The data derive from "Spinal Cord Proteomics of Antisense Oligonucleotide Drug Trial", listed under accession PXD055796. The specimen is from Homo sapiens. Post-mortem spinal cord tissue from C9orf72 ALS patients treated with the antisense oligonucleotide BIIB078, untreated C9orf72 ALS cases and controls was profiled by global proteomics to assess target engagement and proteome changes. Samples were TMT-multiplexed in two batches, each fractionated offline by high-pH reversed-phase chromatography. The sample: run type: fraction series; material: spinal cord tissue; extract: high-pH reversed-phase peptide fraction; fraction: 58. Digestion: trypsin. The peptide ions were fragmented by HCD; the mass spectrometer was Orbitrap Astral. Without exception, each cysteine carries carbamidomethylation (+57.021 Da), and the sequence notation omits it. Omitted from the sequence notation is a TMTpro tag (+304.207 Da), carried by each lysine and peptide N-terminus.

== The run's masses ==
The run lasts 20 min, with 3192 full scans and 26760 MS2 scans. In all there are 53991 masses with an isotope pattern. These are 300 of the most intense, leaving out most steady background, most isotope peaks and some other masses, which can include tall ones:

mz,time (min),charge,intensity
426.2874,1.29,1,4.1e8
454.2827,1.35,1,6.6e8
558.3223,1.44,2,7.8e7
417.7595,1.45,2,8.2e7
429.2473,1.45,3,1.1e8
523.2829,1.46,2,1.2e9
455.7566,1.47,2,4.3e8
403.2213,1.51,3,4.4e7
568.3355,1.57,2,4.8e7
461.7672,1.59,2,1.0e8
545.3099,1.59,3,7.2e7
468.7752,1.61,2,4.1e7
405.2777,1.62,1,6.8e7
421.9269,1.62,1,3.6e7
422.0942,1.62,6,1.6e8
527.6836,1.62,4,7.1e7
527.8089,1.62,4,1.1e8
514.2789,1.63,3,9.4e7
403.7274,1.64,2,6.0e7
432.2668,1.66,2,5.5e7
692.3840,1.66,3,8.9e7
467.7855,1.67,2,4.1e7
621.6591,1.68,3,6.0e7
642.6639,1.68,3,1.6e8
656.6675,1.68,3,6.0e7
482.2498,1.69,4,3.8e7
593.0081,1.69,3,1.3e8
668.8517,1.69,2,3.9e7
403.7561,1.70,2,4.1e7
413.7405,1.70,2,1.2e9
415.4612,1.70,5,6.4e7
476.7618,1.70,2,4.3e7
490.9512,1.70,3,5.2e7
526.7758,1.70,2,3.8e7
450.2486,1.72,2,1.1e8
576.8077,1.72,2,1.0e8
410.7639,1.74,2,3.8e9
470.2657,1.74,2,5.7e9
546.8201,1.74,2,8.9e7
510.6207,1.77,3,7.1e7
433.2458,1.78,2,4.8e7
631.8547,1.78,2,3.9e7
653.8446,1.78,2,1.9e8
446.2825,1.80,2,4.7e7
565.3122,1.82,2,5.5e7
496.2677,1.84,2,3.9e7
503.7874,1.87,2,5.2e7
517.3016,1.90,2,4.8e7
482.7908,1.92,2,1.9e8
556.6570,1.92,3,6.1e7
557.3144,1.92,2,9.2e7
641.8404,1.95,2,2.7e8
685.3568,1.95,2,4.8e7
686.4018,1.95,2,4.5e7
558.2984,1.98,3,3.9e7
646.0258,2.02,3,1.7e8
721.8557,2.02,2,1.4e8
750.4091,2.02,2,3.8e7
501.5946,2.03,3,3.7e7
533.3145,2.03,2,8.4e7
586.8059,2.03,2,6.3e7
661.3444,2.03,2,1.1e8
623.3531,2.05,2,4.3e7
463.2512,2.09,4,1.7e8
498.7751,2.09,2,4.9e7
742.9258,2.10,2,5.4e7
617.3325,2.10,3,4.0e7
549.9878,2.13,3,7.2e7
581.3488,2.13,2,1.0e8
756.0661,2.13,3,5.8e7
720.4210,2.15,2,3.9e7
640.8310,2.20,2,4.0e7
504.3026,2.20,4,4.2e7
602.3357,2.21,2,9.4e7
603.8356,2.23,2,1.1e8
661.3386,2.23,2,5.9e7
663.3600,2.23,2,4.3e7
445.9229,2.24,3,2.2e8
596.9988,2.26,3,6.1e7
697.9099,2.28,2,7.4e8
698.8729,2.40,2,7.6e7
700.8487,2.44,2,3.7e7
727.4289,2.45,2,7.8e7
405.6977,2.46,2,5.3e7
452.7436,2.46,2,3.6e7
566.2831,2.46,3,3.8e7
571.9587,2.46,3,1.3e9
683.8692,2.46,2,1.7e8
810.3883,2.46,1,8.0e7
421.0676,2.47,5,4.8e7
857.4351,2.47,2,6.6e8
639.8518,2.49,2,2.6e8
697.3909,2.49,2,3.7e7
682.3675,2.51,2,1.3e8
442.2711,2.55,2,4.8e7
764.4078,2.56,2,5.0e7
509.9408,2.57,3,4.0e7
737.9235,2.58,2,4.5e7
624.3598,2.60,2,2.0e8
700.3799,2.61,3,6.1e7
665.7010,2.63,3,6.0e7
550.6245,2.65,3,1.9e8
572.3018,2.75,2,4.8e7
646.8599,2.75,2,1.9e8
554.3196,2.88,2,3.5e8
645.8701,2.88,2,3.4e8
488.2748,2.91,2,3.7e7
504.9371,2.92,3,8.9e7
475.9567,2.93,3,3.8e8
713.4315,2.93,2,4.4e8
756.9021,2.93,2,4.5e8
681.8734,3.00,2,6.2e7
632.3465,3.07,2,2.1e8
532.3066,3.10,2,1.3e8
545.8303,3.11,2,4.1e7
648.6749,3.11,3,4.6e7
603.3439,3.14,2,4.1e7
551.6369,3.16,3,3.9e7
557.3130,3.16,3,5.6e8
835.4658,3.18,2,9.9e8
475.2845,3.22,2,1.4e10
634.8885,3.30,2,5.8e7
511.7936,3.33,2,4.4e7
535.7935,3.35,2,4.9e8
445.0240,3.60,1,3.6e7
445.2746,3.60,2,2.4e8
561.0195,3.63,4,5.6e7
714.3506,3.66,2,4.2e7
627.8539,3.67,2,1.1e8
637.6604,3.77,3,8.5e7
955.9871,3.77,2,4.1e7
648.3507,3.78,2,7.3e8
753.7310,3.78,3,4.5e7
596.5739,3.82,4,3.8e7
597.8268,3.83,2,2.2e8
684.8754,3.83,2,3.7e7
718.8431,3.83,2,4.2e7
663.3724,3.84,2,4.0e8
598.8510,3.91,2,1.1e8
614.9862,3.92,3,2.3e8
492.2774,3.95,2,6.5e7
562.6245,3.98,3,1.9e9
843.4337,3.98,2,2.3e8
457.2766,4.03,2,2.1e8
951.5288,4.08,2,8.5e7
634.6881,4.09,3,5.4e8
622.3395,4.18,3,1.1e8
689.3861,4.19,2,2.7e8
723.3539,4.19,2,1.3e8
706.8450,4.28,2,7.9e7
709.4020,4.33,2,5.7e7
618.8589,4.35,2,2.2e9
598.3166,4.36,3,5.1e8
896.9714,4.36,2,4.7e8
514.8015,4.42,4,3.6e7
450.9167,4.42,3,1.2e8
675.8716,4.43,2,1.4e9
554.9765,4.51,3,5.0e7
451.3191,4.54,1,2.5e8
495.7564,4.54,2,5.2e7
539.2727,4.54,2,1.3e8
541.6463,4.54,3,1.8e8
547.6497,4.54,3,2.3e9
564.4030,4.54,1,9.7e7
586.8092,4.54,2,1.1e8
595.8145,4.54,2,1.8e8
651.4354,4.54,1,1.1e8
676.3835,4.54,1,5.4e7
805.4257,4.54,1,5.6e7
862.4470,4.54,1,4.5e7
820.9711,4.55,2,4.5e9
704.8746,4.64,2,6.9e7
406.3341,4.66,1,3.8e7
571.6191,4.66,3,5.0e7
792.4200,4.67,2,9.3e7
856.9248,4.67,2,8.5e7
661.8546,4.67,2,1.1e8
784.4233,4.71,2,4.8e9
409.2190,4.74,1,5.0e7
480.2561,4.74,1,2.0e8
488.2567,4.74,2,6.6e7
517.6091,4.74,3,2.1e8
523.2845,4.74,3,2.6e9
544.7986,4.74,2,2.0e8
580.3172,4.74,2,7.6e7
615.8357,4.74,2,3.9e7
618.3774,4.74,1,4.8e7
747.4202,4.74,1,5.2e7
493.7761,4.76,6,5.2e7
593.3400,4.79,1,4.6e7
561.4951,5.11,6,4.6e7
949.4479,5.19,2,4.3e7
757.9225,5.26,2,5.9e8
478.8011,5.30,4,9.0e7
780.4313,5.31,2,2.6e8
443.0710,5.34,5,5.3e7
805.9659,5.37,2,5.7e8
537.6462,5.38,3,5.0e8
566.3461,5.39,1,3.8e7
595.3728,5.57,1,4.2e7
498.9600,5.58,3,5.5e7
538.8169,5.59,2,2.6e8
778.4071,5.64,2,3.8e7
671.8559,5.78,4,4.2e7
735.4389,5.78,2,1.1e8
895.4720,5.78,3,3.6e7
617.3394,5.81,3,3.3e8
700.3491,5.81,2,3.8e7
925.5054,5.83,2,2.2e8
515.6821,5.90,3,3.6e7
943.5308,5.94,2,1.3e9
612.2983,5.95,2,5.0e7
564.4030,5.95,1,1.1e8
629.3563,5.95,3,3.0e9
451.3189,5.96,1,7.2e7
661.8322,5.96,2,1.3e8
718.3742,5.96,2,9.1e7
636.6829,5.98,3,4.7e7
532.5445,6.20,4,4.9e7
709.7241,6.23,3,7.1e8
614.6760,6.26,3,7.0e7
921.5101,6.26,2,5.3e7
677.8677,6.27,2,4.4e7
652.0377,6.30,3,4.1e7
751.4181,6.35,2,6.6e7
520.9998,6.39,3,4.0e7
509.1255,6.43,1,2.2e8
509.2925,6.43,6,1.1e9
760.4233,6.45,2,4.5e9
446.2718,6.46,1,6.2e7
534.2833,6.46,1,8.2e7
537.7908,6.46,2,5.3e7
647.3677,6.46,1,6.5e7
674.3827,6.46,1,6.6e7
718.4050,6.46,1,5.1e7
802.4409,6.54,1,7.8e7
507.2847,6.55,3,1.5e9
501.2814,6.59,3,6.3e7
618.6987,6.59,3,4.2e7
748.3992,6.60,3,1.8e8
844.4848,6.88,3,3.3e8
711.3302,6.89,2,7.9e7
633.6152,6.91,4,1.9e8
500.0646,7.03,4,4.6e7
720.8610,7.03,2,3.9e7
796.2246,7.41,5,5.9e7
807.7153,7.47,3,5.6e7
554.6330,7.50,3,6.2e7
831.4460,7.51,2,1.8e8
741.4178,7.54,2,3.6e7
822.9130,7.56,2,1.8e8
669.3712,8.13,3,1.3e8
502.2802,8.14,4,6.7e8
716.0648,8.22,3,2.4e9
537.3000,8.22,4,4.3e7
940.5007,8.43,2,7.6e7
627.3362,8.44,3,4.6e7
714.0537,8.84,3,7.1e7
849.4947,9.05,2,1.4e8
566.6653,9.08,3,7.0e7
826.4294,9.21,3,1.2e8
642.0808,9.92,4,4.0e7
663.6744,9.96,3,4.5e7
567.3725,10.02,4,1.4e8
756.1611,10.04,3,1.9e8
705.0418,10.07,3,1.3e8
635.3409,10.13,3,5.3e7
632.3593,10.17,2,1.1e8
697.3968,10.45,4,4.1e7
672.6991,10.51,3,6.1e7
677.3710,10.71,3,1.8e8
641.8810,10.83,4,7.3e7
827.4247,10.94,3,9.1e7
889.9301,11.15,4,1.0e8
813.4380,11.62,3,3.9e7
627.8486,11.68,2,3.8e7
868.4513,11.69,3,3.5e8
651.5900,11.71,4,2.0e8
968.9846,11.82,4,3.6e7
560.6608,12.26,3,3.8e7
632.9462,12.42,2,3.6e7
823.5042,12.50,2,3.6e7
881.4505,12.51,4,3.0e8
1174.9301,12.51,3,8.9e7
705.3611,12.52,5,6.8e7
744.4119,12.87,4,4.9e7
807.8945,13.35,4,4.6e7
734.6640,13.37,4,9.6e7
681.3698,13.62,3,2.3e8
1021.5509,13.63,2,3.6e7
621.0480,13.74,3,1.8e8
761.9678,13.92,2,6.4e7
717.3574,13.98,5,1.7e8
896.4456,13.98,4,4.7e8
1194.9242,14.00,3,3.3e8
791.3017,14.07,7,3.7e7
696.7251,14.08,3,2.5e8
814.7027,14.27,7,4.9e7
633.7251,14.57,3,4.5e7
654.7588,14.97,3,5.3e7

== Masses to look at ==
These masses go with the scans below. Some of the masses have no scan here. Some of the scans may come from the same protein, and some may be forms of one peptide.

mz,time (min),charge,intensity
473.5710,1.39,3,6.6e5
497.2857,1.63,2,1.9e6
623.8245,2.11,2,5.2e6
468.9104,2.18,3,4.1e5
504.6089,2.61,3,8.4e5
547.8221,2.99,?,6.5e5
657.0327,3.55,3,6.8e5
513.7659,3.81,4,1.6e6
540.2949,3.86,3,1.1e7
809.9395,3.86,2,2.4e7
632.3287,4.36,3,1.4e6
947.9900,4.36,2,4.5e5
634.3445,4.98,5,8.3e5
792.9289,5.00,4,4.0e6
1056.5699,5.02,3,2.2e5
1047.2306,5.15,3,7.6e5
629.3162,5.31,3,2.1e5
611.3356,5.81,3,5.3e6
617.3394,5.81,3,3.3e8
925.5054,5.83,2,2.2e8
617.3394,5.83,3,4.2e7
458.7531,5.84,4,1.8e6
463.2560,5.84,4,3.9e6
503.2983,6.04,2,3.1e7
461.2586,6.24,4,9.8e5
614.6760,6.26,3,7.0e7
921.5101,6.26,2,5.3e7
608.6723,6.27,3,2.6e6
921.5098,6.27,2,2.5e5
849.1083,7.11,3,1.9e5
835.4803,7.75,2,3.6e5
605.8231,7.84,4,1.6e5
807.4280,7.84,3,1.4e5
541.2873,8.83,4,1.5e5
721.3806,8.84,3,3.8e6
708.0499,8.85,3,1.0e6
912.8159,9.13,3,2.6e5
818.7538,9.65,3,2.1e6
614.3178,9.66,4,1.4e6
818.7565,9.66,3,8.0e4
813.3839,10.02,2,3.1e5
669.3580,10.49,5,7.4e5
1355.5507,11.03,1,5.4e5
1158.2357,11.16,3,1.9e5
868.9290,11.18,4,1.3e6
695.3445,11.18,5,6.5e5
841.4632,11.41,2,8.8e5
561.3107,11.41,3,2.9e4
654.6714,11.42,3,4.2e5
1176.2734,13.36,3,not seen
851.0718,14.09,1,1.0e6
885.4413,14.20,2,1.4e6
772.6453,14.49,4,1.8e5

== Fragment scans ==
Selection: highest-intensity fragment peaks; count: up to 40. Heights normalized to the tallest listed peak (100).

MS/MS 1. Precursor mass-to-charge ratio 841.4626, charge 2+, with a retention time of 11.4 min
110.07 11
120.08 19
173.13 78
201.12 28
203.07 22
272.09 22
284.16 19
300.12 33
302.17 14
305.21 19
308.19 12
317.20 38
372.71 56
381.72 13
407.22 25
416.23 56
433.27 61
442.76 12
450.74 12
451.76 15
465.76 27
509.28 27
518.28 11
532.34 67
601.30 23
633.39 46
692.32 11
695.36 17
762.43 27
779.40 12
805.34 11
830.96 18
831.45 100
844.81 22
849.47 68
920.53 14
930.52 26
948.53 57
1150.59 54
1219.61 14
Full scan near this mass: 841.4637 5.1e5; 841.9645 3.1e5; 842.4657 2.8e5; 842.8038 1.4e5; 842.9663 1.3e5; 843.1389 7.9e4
Hits: {"QVTESVSDSITVL": "99%"}
Explained peaks: 433.27 b1, 532.34 b2, 633.39 b3, 762.43 b4, 849.47 b5, 948.53 b6, 1150.59 b8, 831.45 b5-H2O, 930.52 b6-H2O, 1219.61 b9-H2O, 173.13 int VT-CO, 201.12 int VT, 203.07 int SD, 284.16 int SIT-H2O, 302.17 int SIT, 305.21 intact tag

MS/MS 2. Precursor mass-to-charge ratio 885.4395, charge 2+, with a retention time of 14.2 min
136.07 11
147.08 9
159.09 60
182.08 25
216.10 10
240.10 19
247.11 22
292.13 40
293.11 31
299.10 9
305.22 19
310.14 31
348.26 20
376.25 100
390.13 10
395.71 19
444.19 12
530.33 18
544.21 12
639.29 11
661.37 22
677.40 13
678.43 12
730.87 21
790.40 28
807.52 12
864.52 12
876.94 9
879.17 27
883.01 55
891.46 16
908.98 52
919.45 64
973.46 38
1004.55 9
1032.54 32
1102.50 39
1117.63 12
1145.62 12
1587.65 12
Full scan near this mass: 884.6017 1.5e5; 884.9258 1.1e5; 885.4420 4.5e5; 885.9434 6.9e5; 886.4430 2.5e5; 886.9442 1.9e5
Hits: {"APGMEELIWEQY": "99%"}
Explained peaks: 182.08 y1, 310.14 y2, 376.25 b1, 530.33 b3, 661.37 b4, 790.40 b5, 919.45 b6, 1032.54 b7, 1145.62 b8, 292.13 y2-H2O, 293.11 y2-NH3, 348.26 a1, 891.46 a6, 1004.55 a7, 1117.63 a8, 876.94 precursor-NH3(2+), 390.13 int MEE, 444.19 int WEQ, 136.07 imm. Y, 159.09 imm. W, 305.22 intact tag

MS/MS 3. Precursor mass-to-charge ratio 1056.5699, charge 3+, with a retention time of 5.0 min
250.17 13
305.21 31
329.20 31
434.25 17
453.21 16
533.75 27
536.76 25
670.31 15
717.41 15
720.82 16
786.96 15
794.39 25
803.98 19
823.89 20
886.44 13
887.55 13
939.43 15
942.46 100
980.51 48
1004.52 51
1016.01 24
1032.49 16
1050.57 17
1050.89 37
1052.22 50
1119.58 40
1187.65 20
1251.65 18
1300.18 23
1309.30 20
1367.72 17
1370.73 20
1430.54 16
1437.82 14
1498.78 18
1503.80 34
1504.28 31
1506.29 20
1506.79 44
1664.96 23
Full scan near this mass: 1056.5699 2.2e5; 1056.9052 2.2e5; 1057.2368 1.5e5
Hits: {"ETLEVENQQEGGLKPLAQEHGPR": "90%"}
Explained peaks: 794.39 y7, 1004.52 y9, 1367.72 y22(2+), 434.25 b1, 1119.58 b7, 1187.65 b16(2+), 1251.65 y20-H2O(2+), 1050.89 precursor-NH3(3+), 305.21 intact tag

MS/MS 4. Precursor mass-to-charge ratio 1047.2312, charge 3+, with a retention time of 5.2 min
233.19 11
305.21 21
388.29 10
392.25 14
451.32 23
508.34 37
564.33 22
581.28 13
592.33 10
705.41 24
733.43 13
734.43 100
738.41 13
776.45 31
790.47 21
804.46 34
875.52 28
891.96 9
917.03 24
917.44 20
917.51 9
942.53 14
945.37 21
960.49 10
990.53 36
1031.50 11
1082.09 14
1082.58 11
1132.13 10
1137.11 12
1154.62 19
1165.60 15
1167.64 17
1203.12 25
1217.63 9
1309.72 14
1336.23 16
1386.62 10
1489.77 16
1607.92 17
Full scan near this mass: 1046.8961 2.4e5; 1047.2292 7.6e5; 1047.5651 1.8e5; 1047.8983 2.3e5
Hits: {"SEALAVDGAGKPGAEEAQDPEGK isolated at M+1": "99%"}
Explained peaks: 451.32 y1, 508.34 y2, 734.43 y4, 1217.63 y19(2+), 1309.72 y21(2+), 392.25 b1, 592.33 b3, 705.41 b4, 776.45 b5, 875.52 b6, 990.53 b7, 1607.92 b11, 804.46 b11(2+), 917.03 b14(2+), 1203.12 b19(2+), 960.49 y6-NH3, 1137.11 b18-NH3(2+), 564.33 a3, 305.21 intact tag

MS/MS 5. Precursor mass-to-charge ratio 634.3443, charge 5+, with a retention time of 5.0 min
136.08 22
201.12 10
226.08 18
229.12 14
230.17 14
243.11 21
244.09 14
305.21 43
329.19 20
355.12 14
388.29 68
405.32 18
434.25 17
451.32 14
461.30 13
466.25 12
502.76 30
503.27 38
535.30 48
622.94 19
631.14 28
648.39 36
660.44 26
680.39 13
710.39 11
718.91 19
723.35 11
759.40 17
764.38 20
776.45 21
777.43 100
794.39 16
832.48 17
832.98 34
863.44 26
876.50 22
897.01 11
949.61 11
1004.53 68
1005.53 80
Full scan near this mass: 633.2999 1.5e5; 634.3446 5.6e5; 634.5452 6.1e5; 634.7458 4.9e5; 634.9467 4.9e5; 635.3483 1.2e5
Same neutral mass as scan 3, in a different charge state and at about the same time. The peaks in common include scan 3's b1, y7 and y9.
Hits: {"ETLEVENQQEGGLKPLAQEHGPR": "99%"}
Explained peaks: 329.19 y3, 466.25 y4, 723.35 y6, 794.39 y7, 1004.53 y9, 502.76 y9(2+), 718.91 y10(2+), 832.48 y13(2+), 897.01 y14(2+), 434.25 b1, 535.30 b2, 648.39 b3, 777.43 b4, 876.50 b5, 1005.53 b6, 201.12 int EV-CO, 226.08 int EN-H2O, 229.12 int EV, 243.11 int NQ, 244.09 int EN, 660.44 int GGLK, 305.21 intact tag, 503.27 y9(2+) 13C, 832.98 y13(2+) 13C

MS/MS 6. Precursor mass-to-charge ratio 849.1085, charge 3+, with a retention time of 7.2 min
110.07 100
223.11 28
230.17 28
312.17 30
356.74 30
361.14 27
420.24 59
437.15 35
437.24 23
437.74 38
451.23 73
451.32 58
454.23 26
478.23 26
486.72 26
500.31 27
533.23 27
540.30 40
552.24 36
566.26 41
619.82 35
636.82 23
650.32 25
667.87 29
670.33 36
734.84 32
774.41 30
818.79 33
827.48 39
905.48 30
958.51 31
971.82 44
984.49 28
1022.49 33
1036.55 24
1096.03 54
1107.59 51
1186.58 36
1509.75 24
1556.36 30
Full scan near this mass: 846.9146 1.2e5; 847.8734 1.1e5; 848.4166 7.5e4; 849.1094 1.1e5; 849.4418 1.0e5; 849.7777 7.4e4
Hits: {"N[Deamidated]LDSTTVAVHGEEIYCK": "45%", "something else": "55%"}
Explained peaks: 451.32 y1, 774.41 y3, 670.33 y8(2+), 1509.75 y10, 420.24 b1, 1036.55 b7, 1107.59 b8, 110.07 imm. H

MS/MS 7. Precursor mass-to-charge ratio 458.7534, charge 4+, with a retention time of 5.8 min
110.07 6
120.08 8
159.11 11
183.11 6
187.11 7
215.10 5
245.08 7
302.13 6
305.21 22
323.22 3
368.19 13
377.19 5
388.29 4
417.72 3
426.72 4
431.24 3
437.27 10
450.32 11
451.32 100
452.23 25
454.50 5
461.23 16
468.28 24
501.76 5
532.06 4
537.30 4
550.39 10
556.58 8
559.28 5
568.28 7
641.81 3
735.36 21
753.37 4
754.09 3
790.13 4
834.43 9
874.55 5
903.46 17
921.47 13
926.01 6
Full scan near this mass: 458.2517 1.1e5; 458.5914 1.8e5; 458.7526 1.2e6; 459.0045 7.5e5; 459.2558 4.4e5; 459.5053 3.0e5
Hits: {"YS[Dehydrated]TDVSVDEVK": "50%", "YST[Dehydrated]DVSVDEVK": "25%", "YSTD[Dehydrated]VSVDEVK": "10%"}
Positional isomers that this scan does not fully resolve.
Explained peaks for the first candidate: 451.32 y1, 550.39 y2, 468.28 b1, 537.30 b2, 753.37 b4, 735.36 b4-H2O, 834.43 b5-H2O, 921.47 b6-H2O, 454.50 precursor-NH3(4+), 159.11 int VS-CO, 187.11 int VS, 215.10 int DV, 245.08 int DE, 302.13 int DVS, 305.21 intact tag

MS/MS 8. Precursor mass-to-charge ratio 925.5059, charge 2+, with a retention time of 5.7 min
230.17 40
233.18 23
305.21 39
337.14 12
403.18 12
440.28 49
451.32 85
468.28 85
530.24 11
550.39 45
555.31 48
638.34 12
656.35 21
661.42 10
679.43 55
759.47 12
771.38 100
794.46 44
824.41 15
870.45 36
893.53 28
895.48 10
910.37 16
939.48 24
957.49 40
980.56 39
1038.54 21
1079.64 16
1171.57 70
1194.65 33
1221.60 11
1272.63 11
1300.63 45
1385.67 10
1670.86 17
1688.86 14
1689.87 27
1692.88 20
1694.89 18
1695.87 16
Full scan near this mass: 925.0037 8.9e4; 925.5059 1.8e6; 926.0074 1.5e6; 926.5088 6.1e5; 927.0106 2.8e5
Hits: {"YSTDVSVDEVK": "99%"}
Explained peaks: 451.32 y1, 550.39 y2, 679.43 y3, 794.46 y4, 893.53 y5, 980.56 y6, 1079.64 y7, 1194.65 y8, 468.28 b1, 555.31 b2, 656.35 b3, 771.38 b4, 870.45 b5, 957.49 b6, 1171.57 b8, 1300.63 b9, 661.42 y3-H2O, 638.34 b3-H2O, 939.48 b6-H2O, 1038.54 b7-H2O, 440.28 a1, 1272.63 a9, 403.18 int STDV, 305.21 intact tag

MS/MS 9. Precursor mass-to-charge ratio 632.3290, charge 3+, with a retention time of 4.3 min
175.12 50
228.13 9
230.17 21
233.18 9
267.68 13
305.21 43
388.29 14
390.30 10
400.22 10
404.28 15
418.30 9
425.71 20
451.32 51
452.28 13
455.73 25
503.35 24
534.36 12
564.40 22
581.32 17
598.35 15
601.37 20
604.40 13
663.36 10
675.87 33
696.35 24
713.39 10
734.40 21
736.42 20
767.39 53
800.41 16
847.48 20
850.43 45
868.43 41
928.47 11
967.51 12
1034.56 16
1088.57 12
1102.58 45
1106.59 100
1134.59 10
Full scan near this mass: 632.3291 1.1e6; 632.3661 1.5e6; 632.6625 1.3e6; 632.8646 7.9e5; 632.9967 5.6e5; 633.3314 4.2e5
Hits: {"FEDATVQSDM[Oxidation]K": "99%"}
Explained peaks: 451.32 y1, 598.35 y2, 800.41 y4, 928.47 y5, 452.28 b1, 581.32 b2, 696.35 b3, 767.39 b4, 868.43 b5, 967.51 b6, 534.36 y2-CH4SO, 736.42 y4-CH4SO, 455.73 y5-H2O(2+), 850.43 b5-H2O, 400.22 int ATVQ, 305.21 intact tag

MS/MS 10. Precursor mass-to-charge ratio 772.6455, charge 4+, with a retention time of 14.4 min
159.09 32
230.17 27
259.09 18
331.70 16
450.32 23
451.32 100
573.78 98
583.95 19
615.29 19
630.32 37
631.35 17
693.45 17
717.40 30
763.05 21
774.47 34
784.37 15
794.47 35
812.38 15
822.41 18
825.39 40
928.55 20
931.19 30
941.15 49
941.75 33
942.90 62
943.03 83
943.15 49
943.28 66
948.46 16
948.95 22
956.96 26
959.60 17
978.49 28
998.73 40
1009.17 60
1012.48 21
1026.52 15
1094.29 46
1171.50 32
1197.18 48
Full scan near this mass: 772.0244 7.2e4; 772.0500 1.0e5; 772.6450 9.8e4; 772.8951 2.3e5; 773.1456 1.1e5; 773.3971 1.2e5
Hits: {"FQQDDAHIFCTVEQIEEEIK": "90%"}
Explained peaks: 451.32 y1, 693.45 y3, 573.78 b7(2+), 630.32 b8(2+), 948.46 b13(2+), 1012.48 b14(2+), 825.39 b11-H2O(2+)

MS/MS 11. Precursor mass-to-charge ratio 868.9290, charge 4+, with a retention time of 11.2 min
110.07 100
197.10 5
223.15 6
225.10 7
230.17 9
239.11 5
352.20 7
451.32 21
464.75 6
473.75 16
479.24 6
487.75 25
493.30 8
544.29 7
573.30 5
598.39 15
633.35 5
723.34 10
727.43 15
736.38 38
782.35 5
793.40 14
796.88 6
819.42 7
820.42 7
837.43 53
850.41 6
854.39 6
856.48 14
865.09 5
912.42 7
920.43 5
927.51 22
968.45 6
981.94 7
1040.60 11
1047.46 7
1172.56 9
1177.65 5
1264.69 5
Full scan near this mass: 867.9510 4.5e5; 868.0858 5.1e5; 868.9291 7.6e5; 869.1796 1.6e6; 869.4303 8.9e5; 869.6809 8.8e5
Hits: {"STAGDTHLGGEDFDN[Deamidated]RMVSHLAEEFK": "85%", "something else": "15%"}
Explained peaks: 451.32 y1, 598.39 y2, 727.43 y3, 856.48 y4, 927.51 y5, 1040.60 y6, 1177.65 y7, 1264.69 y8, 493.30 b2, 736.38 b5, 837.43 b6, 487.75 b7(2+), 544.29 b8(2+), 723.34 b12(2+), 796.88 b13(2+), 854.39 b14(2+), 819.42 b6-H2O, 197.10 int SH-CO, 225.10 int SH, 239.11 int TH, 352.20 int THL, 110.07 imm. H, 820.42 b6-H2O 13C

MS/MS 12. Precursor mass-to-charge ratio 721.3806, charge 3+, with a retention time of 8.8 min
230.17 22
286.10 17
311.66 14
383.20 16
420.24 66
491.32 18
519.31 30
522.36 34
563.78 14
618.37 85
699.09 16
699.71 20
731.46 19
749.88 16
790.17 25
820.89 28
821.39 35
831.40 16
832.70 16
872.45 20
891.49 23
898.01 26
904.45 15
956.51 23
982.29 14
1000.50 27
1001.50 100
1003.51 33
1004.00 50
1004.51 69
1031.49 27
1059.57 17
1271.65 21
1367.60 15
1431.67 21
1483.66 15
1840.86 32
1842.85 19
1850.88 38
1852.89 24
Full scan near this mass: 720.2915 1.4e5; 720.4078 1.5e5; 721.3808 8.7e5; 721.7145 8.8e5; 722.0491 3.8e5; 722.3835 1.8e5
Hits: {"DVVICPDASLEDAK and a sodium ion in place of a proton (+21.982 Da), position not fixed by the fragments": "90%"}
Explained peaks: 522.36 y2, 1059.57 y7, 1271.65 y9, 1431.67 y10, 420.24 b1, 519.31 b2, 618.37 b3, 731.46 b4, 891.49 b5, 491.32 a2

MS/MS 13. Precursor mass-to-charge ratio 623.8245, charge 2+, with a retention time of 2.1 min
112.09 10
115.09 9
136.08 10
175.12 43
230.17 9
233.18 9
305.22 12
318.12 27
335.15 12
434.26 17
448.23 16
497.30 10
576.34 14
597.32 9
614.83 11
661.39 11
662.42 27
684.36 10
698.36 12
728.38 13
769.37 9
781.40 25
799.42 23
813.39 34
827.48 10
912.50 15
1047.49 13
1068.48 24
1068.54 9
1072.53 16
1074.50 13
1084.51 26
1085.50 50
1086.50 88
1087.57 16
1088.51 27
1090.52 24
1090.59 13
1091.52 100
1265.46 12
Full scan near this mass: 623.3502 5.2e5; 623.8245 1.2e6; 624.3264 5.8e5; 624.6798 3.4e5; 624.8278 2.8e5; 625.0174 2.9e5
Hits: {"EYTTICR": "99%"}
Explained peaks: 175.12 y1, 335.15 y2, 448.23 y3, 813.39 y6, 434.26 b1, 597.32 b2, 698.36 b3, 799.42 b4, 912.50 b5, 1072.53 b6, 318.12 y2-NH3, 781.40 b4-H2O, 614.83 precursor-H2O(2+), 112.09 imm. R-NH3, 136.08 imm. Y

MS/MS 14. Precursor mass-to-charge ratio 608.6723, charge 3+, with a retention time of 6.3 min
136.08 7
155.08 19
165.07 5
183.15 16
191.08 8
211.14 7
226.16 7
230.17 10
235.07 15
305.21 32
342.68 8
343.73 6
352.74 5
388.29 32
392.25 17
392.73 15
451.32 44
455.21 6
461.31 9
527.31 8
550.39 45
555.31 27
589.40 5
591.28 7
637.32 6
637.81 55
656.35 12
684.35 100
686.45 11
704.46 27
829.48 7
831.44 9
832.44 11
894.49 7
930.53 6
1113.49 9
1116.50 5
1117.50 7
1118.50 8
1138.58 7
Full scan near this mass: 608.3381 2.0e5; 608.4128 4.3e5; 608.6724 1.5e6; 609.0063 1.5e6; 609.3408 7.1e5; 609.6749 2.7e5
Hits: unassigned

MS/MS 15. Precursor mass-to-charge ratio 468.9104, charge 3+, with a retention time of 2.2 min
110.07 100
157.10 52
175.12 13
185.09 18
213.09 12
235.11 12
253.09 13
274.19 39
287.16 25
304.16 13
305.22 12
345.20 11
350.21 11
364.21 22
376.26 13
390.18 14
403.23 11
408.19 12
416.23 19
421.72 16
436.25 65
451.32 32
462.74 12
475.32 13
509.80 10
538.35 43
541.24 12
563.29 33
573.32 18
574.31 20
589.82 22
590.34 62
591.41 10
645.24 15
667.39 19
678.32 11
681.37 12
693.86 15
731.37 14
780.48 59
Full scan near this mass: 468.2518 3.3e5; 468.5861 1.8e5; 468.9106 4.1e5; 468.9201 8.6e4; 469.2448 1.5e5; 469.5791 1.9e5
Hits: {"GLDHDFGPSR": "99%"}
Explained peaks: 175.12 y1, 416.23 y4, 563.29 y5, 678.32 y6, 408.19 y7(2+), 475.32 b2, 590.34 b3, 364.21 b4(2+), 421.72 b5(2+), 110.07 imm. H

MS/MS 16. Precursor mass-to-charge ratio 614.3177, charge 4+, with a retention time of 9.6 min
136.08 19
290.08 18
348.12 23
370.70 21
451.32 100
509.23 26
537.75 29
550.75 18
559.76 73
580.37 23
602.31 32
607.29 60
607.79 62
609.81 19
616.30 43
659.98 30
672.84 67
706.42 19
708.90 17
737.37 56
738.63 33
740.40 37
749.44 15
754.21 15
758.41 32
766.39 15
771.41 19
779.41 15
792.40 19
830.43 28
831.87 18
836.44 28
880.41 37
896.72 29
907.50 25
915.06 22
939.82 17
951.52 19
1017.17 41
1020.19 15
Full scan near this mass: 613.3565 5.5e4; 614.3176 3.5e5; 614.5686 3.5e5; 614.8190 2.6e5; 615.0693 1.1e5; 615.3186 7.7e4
Hits: {"EADEMHTLLQLECEK": "99%"}
Explained peaks: 451.32 y1, 580.37 y2, 740.40 y3, 370.70 y3(2+), 880.41 b5, 509.23 b6(2+), 559.76 b7(2+), 616.30 b8(2+), 672.84 b9(2+), 779.41 y10-NH3(2+), 602.31 b3-H2O, 550.75 b7-H2O(2+), 607.29 b8-H2O(2+), 609.81 precursor-H2O(4+), 290.08 int EC, 607.79 b8-H2O(2+) 13C

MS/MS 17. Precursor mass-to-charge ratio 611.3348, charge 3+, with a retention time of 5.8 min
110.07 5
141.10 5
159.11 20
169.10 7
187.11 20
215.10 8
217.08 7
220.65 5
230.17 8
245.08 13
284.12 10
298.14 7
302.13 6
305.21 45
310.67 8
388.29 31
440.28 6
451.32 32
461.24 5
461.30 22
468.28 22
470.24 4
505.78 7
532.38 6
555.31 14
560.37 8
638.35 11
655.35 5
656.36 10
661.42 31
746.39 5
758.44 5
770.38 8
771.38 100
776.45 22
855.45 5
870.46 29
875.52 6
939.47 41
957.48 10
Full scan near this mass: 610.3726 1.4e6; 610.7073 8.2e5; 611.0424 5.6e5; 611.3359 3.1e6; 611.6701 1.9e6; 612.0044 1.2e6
Relative to scan 8, this peptide measures about 18.01 Da lighter. Recurring here: that scan's b1, b2, b3, b4, b5, b6 and y1. Shifted by that mass: scan 8's y3 to 661.42, y4 to 776.45, y5 to 875.52.
Hits: {"YSTDVSVDE[Dehydrated]VK": "60%", "YSTDVSVD[Dehydrated]EVK": "10%", "something else": "30%"}
Positional isomers that this scan does not fully resolve.
Explained peaks for the first candidate: 451.32 y1, 661.42 y3, 776.45 y4, 875.52 y5, 468.28 b1, 555.31 b2, 656.36 b3, 771.38 b4, 870.46 b5, 957.48 b6, 532.38 y2-H2O, 758.44 y4-H2O, 638.35 b3-H2O, 939.47 b6-H2O, 440.28 a1, 159.11 int VS-CO, 169.10 int VS-H2O, 187.11 int VS, 215.10 int DV, 217.08 int TD, 284.12 int DVS-H2O, 302.13 int DVS, 305.21 intact tag

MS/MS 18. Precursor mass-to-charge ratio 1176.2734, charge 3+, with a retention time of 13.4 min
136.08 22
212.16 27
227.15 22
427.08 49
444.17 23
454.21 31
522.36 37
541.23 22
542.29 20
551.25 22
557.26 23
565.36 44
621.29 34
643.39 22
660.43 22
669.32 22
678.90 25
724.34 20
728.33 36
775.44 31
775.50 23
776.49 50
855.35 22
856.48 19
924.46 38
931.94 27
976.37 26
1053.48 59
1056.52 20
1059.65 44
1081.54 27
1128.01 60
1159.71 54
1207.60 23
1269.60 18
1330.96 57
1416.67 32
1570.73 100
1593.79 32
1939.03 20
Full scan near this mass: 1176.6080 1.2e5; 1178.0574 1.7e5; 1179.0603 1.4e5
Hits: {"VEFDEEFSGAPVEGAGEEALTPSVPINK": "60%", "something else": "40%"}
Explained peaks: 565.36 y2, 775.50 y4, 1159.71 y8, 924.46 b5, 660.43 y3-H2O, 856.48 y14-H2O(2+), 1269.60 b8-H2O, 1593.79 b12-H2O

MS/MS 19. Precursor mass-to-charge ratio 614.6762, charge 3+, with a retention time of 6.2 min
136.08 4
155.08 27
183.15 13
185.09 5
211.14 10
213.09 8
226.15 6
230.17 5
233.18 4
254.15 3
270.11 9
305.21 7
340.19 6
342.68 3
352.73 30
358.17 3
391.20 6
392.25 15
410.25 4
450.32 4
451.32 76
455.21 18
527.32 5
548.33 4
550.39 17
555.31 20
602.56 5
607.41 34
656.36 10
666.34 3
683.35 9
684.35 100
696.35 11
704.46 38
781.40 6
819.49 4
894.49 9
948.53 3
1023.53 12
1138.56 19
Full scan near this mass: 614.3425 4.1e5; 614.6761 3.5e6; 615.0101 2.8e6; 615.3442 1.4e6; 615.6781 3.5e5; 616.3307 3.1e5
Hits: {"SYEPLEDPGVK": "99%"}
Explained peaks: 451.32 y1, 550.39 y2, 607.41 y3, 704.46 y4, 352.73 y4(2+), 819.49 y5, 410.25 y5(2+), 948.53 y6, 392.25 b1, 555.31 b2, 684.35 b3, 781.40 b4, 894.49 b5, 1023.53 b6, 1138.56 b7, 666.34 b3-H2O, 527.32 a2, 656.36 a3, 155.08 int PG, 183.15 int PL-CO, 185.09 int DP-CO, 211.14 int PL, 213.09 int DP, 254.15 int PGV, 270.11 int DPG, 340.19 int EPL, 455.21 int PLED, 136.08 imm. Y, 305.21 intact tag

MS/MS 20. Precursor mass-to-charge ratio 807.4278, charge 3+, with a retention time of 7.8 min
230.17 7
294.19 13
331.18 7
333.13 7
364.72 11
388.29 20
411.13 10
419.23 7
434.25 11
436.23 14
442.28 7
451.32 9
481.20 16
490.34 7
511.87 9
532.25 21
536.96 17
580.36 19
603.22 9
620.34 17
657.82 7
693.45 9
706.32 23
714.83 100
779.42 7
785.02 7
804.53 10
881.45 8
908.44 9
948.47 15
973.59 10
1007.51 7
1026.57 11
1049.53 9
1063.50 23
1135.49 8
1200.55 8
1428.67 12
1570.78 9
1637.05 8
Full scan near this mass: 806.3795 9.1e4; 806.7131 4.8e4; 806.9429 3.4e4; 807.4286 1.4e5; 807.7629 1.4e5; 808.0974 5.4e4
Hits: {"ERDQDDHIDWLLEK": "99%"}
Explained peaks: 451.32 y1, 580.36 y2, 693.45 y3, 434.25 b1, 948.47 b5, 1063.50 b6, 532.25 b6(2+), 1200.55 b7, 1428.67 b9, 714.83 b9(2+), 1570.78 y10-NH3, 706.32 b9-NH3(2+), 481.20 int DDHI

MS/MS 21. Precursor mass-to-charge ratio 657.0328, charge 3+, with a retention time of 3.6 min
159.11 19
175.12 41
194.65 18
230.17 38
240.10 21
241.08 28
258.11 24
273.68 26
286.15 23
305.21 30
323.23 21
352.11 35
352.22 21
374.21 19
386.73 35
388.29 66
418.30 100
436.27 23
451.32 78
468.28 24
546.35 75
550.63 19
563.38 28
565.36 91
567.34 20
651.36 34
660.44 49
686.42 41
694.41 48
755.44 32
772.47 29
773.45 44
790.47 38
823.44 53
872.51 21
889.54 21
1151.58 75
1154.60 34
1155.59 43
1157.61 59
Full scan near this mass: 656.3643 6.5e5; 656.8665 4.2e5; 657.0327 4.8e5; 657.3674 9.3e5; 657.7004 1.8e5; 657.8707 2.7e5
Hits: {"LQR[Deamidated]SVEQEENK": "90%"}
Explained peaks: 451.32 y1, 565.36 y2, 694.41 y3, 823.44 y4, 418.30 b1, 546.35 b2, 352.22 b3(2+), 790.47 b4, 889.54 b5, 686.42 b3-NH3, 772.47 b4-H2O, 773.45 b4-NH3, 386.73 b4-H2O(2+), 872.51 b5-NH3, 436.27 b5-H2O(2+), 651.36 precursor-NH3(3+), 240.10 int EQ-H2O, 258.11 int EQ, 286.15 int QR[Deamidated], 305.21 intact tag

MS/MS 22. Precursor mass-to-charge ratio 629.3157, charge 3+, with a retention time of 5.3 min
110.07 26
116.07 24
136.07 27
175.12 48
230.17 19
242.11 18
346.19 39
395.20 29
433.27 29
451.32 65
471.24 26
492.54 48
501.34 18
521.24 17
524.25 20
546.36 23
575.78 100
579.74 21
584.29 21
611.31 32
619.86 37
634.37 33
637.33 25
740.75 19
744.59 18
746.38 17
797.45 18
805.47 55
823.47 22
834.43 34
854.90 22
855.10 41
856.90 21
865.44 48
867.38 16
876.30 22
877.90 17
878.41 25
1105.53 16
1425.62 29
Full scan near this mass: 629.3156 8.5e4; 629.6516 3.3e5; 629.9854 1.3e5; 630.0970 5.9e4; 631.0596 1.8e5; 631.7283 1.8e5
Hits: {"RDDGSWEVIEGYR": "99%"}
Explained peaks: 175.12 y1, 395.20 y3, 524.25 y4, 637.33 y5, 865.44 y7, 1425.62 y12, 346.19 b3(2+), 575.78 b7(2+), 746.38 b10(2+), 471.24 int EVIE, 136.07 imm. Y

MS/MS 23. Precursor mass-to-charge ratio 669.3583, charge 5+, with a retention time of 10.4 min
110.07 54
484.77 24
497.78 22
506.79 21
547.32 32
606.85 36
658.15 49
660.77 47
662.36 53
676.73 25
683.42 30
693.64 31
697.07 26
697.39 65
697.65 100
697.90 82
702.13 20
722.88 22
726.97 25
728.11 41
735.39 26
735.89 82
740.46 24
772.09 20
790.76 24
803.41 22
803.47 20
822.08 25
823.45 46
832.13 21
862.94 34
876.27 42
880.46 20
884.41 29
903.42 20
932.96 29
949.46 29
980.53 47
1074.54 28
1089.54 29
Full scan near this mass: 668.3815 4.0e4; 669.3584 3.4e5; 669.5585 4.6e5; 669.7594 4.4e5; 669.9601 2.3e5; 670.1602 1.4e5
Hits: {"LQVEHTVTEEITDVDLVHAQIHVAEGR": "60%", "something else": "40%"}
Explained peaks: 980.53 y9, 722.88 y13(2+), 880.46 y16(2+), 506.79 b6(2+), 606.85 b8(2+), 735.89 b10(2+), 497.78 b6-H2O(2+), 547.32 b7-H2O(2+), 662.36 b9-H2O(2+), 110.07 imm. H

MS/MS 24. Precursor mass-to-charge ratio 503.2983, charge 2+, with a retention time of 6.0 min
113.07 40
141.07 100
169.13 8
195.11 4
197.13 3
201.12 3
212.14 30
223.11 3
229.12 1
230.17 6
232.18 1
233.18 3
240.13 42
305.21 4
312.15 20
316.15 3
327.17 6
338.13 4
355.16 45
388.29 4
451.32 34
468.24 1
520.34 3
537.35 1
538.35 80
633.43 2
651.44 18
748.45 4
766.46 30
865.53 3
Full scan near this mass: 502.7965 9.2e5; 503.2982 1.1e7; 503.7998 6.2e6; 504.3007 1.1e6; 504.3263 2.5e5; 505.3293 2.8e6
Hits: unidentified

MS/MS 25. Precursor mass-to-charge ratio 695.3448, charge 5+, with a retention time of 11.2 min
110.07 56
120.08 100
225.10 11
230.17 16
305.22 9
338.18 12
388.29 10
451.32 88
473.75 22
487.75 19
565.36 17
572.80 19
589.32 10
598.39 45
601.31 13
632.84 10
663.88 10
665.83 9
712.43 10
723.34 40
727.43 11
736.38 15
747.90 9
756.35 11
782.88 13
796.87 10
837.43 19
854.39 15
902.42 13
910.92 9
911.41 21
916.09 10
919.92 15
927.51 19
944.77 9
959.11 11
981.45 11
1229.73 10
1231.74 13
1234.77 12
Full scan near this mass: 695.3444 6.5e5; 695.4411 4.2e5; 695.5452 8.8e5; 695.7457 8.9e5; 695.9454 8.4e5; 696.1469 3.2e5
The same neutral mass as scan 11, in a different charge state and at about the same time. A modification may sit on another residue here, which would move the fragments between the two sites. The peaks in common include that scan's b7(2+), b12(2+), b13(2+), b14(2+), y1, y2, y3 and y5.
Hits: {"STAGDTHLGGEDFDNR[Deamidated]MVSHLAEEFK": "85%", "something else": "15%"}
Explained peaks: 451.32 y1, 598.39 y2, 727.43 y3, 927.51 y5, 632.84 y8(2+), 747.90 y10(2+), 589.32 y12(3+), 736.38 b5, 837.43 b6, 487.75 b7(2+), 572.80 b9(2+), 601.31 b10(2+), 665.83 b11(2+), 723.34 b12(2+), 796.87 b13(2+), 854.39 b14(2+), 911.41 b15(2+), 916.09 b23(3+), 959.11 b24(3+), 902.42 b15-H2O(2+), 981.45 b16-NH3(2+), 225.10 int SH, 338.18 int SHL, 110.07 imm. H, 120.08 imm. F, 305.22 intact tag

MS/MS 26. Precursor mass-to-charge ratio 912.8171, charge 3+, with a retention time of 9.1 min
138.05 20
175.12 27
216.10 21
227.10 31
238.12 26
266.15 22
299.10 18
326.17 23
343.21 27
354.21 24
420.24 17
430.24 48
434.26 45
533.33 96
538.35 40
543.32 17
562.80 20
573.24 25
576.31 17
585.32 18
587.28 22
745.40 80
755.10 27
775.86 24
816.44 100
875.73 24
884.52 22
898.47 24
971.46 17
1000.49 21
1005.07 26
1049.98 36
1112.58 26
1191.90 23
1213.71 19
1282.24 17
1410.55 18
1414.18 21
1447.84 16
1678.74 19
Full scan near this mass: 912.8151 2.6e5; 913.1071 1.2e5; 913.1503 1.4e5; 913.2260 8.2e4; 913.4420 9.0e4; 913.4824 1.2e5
Hits: {"EVPDAPPAACPEVSQARLLSPAR isolated at M+1": "15%", "EVPDAPPAACPEVSQAR[Deamidated]LLSPAR": "15%", "EVPDAPPAACPEVSQ[Deamidated]ARLLSPAR": "5%", "something else": "65%"}
Explained peaks for the first candidate: 175.12 y1, 343.21 y3, 430.24 y4, 543.32 y5, 434.26 b1, 533.33 b2, 745.40 b4, 816.44 b5, 266.15 int APP, 326.17 int PEV

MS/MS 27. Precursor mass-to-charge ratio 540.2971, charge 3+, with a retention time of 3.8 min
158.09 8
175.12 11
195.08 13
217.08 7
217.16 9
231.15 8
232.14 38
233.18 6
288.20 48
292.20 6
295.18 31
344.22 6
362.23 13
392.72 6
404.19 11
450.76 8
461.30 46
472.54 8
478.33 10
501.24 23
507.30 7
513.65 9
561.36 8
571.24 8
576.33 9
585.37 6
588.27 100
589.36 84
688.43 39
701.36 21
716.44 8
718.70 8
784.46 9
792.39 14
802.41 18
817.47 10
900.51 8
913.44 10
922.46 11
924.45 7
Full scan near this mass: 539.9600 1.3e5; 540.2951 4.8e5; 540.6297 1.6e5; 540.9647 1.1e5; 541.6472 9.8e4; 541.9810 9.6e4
Hits: {"GVQVETISPGDGR": "99%"}
Explained peaks: 175.12 y1, 232.14 y2, 404.19 y4, 501.24 y5, 588.27 y6, 701.36 y7, 802.41 y8, 362.23 b1, 461.30 b2, 589.36 b3, 688.43 b4, 817.47 b5, 158.09 y1-NH3, 571.24 y6-NH3, 913.44 y9-H2O, 900.51 b6-H2O, 561.36 a3

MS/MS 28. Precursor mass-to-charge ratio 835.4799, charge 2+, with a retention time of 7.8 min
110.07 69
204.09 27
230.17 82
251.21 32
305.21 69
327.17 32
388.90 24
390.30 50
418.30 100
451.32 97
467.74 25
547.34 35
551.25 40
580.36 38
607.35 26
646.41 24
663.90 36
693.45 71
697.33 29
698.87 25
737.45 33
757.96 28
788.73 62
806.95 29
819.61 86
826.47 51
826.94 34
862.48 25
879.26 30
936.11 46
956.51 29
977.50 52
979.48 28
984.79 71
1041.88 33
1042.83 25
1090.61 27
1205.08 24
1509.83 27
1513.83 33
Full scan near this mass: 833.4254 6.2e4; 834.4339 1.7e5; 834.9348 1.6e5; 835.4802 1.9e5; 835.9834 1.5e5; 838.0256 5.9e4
Hits: {"LEVTDDLEK": "99%"}
Explained peaks: 451.32 y1, 580.36 y2, 693.45 y3, 418.30 b1, 547.34 b2, 646.41 b3, 862.48 b5, 977.50 b6, 1090.61 b7, 390.30 a1, 826.47 precursor-H2O(2+), 305.21 intact tag

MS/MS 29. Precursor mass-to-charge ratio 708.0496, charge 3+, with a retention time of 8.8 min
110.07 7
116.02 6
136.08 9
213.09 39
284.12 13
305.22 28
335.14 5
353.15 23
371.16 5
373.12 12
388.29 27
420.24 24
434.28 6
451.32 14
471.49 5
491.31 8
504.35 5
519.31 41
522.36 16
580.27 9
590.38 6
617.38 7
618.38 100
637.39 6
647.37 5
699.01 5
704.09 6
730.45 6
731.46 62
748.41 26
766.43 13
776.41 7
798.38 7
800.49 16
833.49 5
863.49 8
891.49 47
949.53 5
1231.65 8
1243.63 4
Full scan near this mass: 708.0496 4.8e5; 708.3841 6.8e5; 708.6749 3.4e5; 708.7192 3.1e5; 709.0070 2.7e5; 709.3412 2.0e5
Relative to scan 12, the neutral mass is about 39.99 Da lighter. Shared peaks include that scan's b1, b2, b3, b4, b5 and y2. Shifted by that mass: that scan's y9 to 1231.65.
Hits: {"DVVICPDAS[Dehydrated]LEDAK": "50%", "DVVICPD[Dehydrated]ASLEDAK": "35%", "something else": "15%"}
Positional isomers that this scan does not fully resolve.
Explained peaks for the first candidate: 451.32 y1, 522.36 y2, 637.39 y3, 766.43 y4, 1231.65 y9, 420.24 b1, 519.31 b2, 618.38 b3, 731.46 b4, 891.49 b5, 1243.63 b9, 504.35 y2-H2O, 748.41 y4-H2O, 491.31 a2, 590.38 a3, 863.49 a5, 213.09 int PD, 284.12 int PDA, 353.15 int PDAS[Dehydrated], 373.12 int CPD, 305.22 intact tag

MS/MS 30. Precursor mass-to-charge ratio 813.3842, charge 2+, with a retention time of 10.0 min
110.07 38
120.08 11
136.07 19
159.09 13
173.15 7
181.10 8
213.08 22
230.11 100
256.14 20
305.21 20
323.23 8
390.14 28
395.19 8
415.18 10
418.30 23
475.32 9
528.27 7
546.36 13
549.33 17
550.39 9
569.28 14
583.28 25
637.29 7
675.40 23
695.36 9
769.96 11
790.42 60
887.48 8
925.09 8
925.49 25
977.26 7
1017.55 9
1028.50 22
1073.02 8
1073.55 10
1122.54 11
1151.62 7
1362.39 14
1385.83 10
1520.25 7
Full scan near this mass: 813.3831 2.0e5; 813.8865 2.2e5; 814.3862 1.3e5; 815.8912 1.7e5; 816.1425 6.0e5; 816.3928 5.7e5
Hits: {"LGAEDPWYCPN": "99%"}
Explained peaks: 230.11 y2, 390.14 y3, 418.30 b1, 475.32 b2, 546.36 b3, 675.40 b4, 790.42 b5, 887.48 b6, 1073.55 b7, 213.08 y2-NH3, 136.07 imm. Y, 159.09 imm. W, 305.21 intact tag

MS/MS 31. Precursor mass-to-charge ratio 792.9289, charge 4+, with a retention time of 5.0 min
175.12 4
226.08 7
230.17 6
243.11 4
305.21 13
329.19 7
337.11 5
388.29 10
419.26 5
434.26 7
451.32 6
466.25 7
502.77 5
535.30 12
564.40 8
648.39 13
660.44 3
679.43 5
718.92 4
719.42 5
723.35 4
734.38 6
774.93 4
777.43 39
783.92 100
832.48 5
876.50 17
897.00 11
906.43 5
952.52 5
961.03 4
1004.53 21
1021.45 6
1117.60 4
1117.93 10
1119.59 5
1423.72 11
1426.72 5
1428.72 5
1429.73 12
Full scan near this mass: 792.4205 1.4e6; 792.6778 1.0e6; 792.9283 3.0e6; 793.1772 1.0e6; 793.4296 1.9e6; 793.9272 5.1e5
Hits: {"ETLEVENQQEGGLKPLAQEHGPR isolated at M+1": "99%"}
Explained peaks: 175.12 y1, 329.19 y3, 466.25 y4, 723.35 y6, 1004.53 y9, 502.77 y9(2+), 718.92 y10(2+), 832.48 y13(2+), 897.00 y14(2+), 961.03 y15(2+), 434.26 b1, 535.30 b2, 648.39 b3, 777.43 b4, 876.50 b5, 1119.59 b7, 952.52 y15-NH3(2+), 243.11 int NQ, 660.44 int GGLK, 305.21 intact tag, 719.42 y10(2+) 13C

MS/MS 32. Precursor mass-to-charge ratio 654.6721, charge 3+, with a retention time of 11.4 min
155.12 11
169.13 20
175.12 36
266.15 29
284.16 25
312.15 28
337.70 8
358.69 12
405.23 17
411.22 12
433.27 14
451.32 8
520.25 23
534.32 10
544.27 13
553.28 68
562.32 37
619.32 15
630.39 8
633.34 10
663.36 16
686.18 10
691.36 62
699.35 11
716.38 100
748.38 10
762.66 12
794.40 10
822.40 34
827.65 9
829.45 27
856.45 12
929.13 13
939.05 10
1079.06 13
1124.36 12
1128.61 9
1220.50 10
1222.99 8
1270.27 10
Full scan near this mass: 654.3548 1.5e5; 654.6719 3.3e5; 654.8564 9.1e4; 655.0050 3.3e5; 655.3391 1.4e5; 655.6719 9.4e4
Hits: {"GAEEMET[Dehydrated]VIPVDVMR": "60%", "GAEEME[Dehydrated]TVIPVDVMR": "25%"}
Positional isomers that this scan does not fully resolve.
Explained peaks for the first candidate: 175.12 y1, 405.23 y3, 520.25 y4, 619.32 y5, 716.38 y6, 358.69 y6(2+), 829.45 y7, 433.27 b2, 562.32 b3, 691.36 b4, 822.40 b5, 699.35 y6-NH3, 534.32 a3, 663.36 a4, 794.40 a5, 312.15 int ET[Dehydrated]V, 411.22 int PVDV

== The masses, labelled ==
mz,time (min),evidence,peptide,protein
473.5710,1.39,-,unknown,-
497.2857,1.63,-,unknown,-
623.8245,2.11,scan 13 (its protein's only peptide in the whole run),EYTTICR,PRKRA (rests on one peptide)
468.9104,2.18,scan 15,GLDHDFGPSR,TJP2
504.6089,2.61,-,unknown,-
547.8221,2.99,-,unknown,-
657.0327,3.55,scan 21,LQR[Deamidated]SVEQEENK,KTN1
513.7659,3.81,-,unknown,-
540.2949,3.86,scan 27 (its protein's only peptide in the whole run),GVQVETISPGDGR,FKBP1A (rests on one peptide)
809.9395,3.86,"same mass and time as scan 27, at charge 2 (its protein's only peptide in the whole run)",GVQVETISPGDGR,FKBP1A (rests on one peptide)
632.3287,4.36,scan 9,FEDATVQSDM[Oxidation]K,HSPA2
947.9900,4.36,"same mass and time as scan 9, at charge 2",FEDATVQSDM[Oxidation]K,HSPA2
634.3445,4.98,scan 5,ETLEVENQQEGGLKPLAQEHGPR,NACAD
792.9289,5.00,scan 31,ETLEVENQQEGGLKPLAQEHGPR isolated at M+1,NACAD
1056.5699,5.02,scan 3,ETLEVENQQEGGLKPLAQEHGPR,NACAD
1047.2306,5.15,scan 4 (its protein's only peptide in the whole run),SEALAVDGAGKPGAEEAQDPEGK isolated at M+1,CHGA (rests on one peptide)
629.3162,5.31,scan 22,RDDGSWEVIEGYR,GLUD1 (or a close relative)
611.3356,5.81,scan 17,YSTDVSVDE[Dehydrated]VK (uncertain),"GLUD1 (or a close relative), if the peptide is right"
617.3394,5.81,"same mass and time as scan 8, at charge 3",YSTDVSVDEVK,GLUD1 (or a close relative)
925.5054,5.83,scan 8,YSTDVSVDEVK,GLUD1 (or a close relative)
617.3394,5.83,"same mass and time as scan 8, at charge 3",YSTDVSVDEVK,GLUD1 (or a close relative)
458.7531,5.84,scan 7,YS[Dehydrated]TDVSVDEVK (site uncertain),GLUD1 (or a close relative)
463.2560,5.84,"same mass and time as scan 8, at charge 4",YSTDVSVDEVK,GLUD1 (or a close relative)
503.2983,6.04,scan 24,unknown,-
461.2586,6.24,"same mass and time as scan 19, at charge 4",SYEPLEDPGVK,TALDO1
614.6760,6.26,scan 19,SYEPLEDPGVK,TALDO1
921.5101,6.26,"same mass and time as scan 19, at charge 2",SYEPLEDPGVK,TALDO1
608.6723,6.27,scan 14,unknown,-
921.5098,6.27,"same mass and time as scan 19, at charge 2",SYEPLEDPGVK,TALDO1
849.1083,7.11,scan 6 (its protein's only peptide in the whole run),N[Deamidated]LDSTTVAVHGEEIYCK (only a guess),"CSRP1, if the peptide is right (rests on one peptide)"
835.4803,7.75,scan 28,LEVTDDLEK,PPM1A
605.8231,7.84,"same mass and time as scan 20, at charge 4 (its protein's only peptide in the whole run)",ERDQDDHIDWLLEK,VPS41 (rests on one peptide)
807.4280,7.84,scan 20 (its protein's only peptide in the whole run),ERDQDDHIDWLLEK,VPS41 (rests on one peptide)
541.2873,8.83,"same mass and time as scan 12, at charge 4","DVVICPDASLEDAK plus a sodium ion in place of a proton (+21.982 Da), site not determined",PARK7
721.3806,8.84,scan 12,DVVICPDASLEDAK + a sodium ion in place of a proton (+21.982 Da) (site open),PARK7
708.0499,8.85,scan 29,DVVICPDAS[Dehydrated]LEDAK (site uncertain),PARK7
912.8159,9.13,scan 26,EVPDAPPAACPEVSQARLLSPAR isolated at M+1 (only a guess),"NACAD, if the peptide is right"
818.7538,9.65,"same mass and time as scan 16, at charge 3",EADEMHTLLQLECEK,KTN1
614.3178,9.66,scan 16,EADEMHTLLQLECEK,KTN1
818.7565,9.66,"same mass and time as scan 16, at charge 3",EADEMHTLLQLECEK,KTN1
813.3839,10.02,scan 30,LGAEDPWYCPN,USP15
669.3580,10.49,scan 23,LQVEHTVTEEITDVDLVHAQIHVAEGR (uncertain),"PC, if the peptide is right"
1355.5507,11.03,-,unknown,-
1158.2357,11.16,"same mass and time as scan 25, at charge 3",STAGDTHLGGEDFDNR[Deamidated]MVSHLAEEFK,HSPA2
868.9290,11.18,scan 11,STAGDTHLGGEDFDN[Deamidated]RMVSHLAEEFK,HSPA2
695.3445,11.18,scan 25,STAGDTHLGGEDFDNR[Deamidated]MVSHLAEEFK,HSPA2
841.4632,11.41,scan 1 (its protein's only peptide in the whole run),QVTESVSDSITVL,CUTA (rests on one peptide)
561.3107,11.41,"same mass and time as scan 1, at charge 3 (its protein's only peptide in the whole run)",QVTESVSDSITVL,CUTA (rests on one peptide)
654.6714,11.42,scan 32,GAEEMET[Dehydrated]VIPVDVMR (site uncertain),PARK7
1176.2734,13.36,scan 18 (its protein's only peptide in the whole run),VEFDEEFSGAPVEGAGEEALTPSVPINK (uncertain),"TOP2B, if the peptide is right (rests on one peptide)"
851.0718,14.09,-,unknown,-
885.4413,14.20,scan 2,APGMEELIWEQY,TJP2
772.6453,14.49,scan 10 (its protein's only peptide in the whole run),FQQDDAHIFCTVEQIEEEIK,TARS3 (rests on one peptide)

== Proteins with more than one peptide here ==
- Scans 2 and 15: 2 peptides of Tight junction protein 2 (TJP2, Q9UDY2). These scans cover residues 21-32 and 224-233 of its 1190 residues.
- Scans 7, 8 and 22: 2 peptides of Glutamate dehydrogenase 1, mitochondrial (GLUD1, P00367). These scans cover residues 124-136 and 152-162 of its 558 residues. Each could also come from a close relative. Scan 17 may belong here too.
- Scans 9, 11 and 25: 2 peptides of Heat shock-related 70 kDa protein 2 (HSPA2, P54652). These scans cover residues 79-89 and 224-249 of its 639 residues.
- Scans 12, 29 and 32: 2 peptides of Parkinson disease protein 7 (PARK7, Q99497). These scans cover residues 13-27 and 49-62 of its 189 residues.
- Scans 16 and 21: 2 peptides of Kinectin (KTN1, Q86UP2). These scans cover residues 1124-1138 and 1153-1163 of its 1357 residues.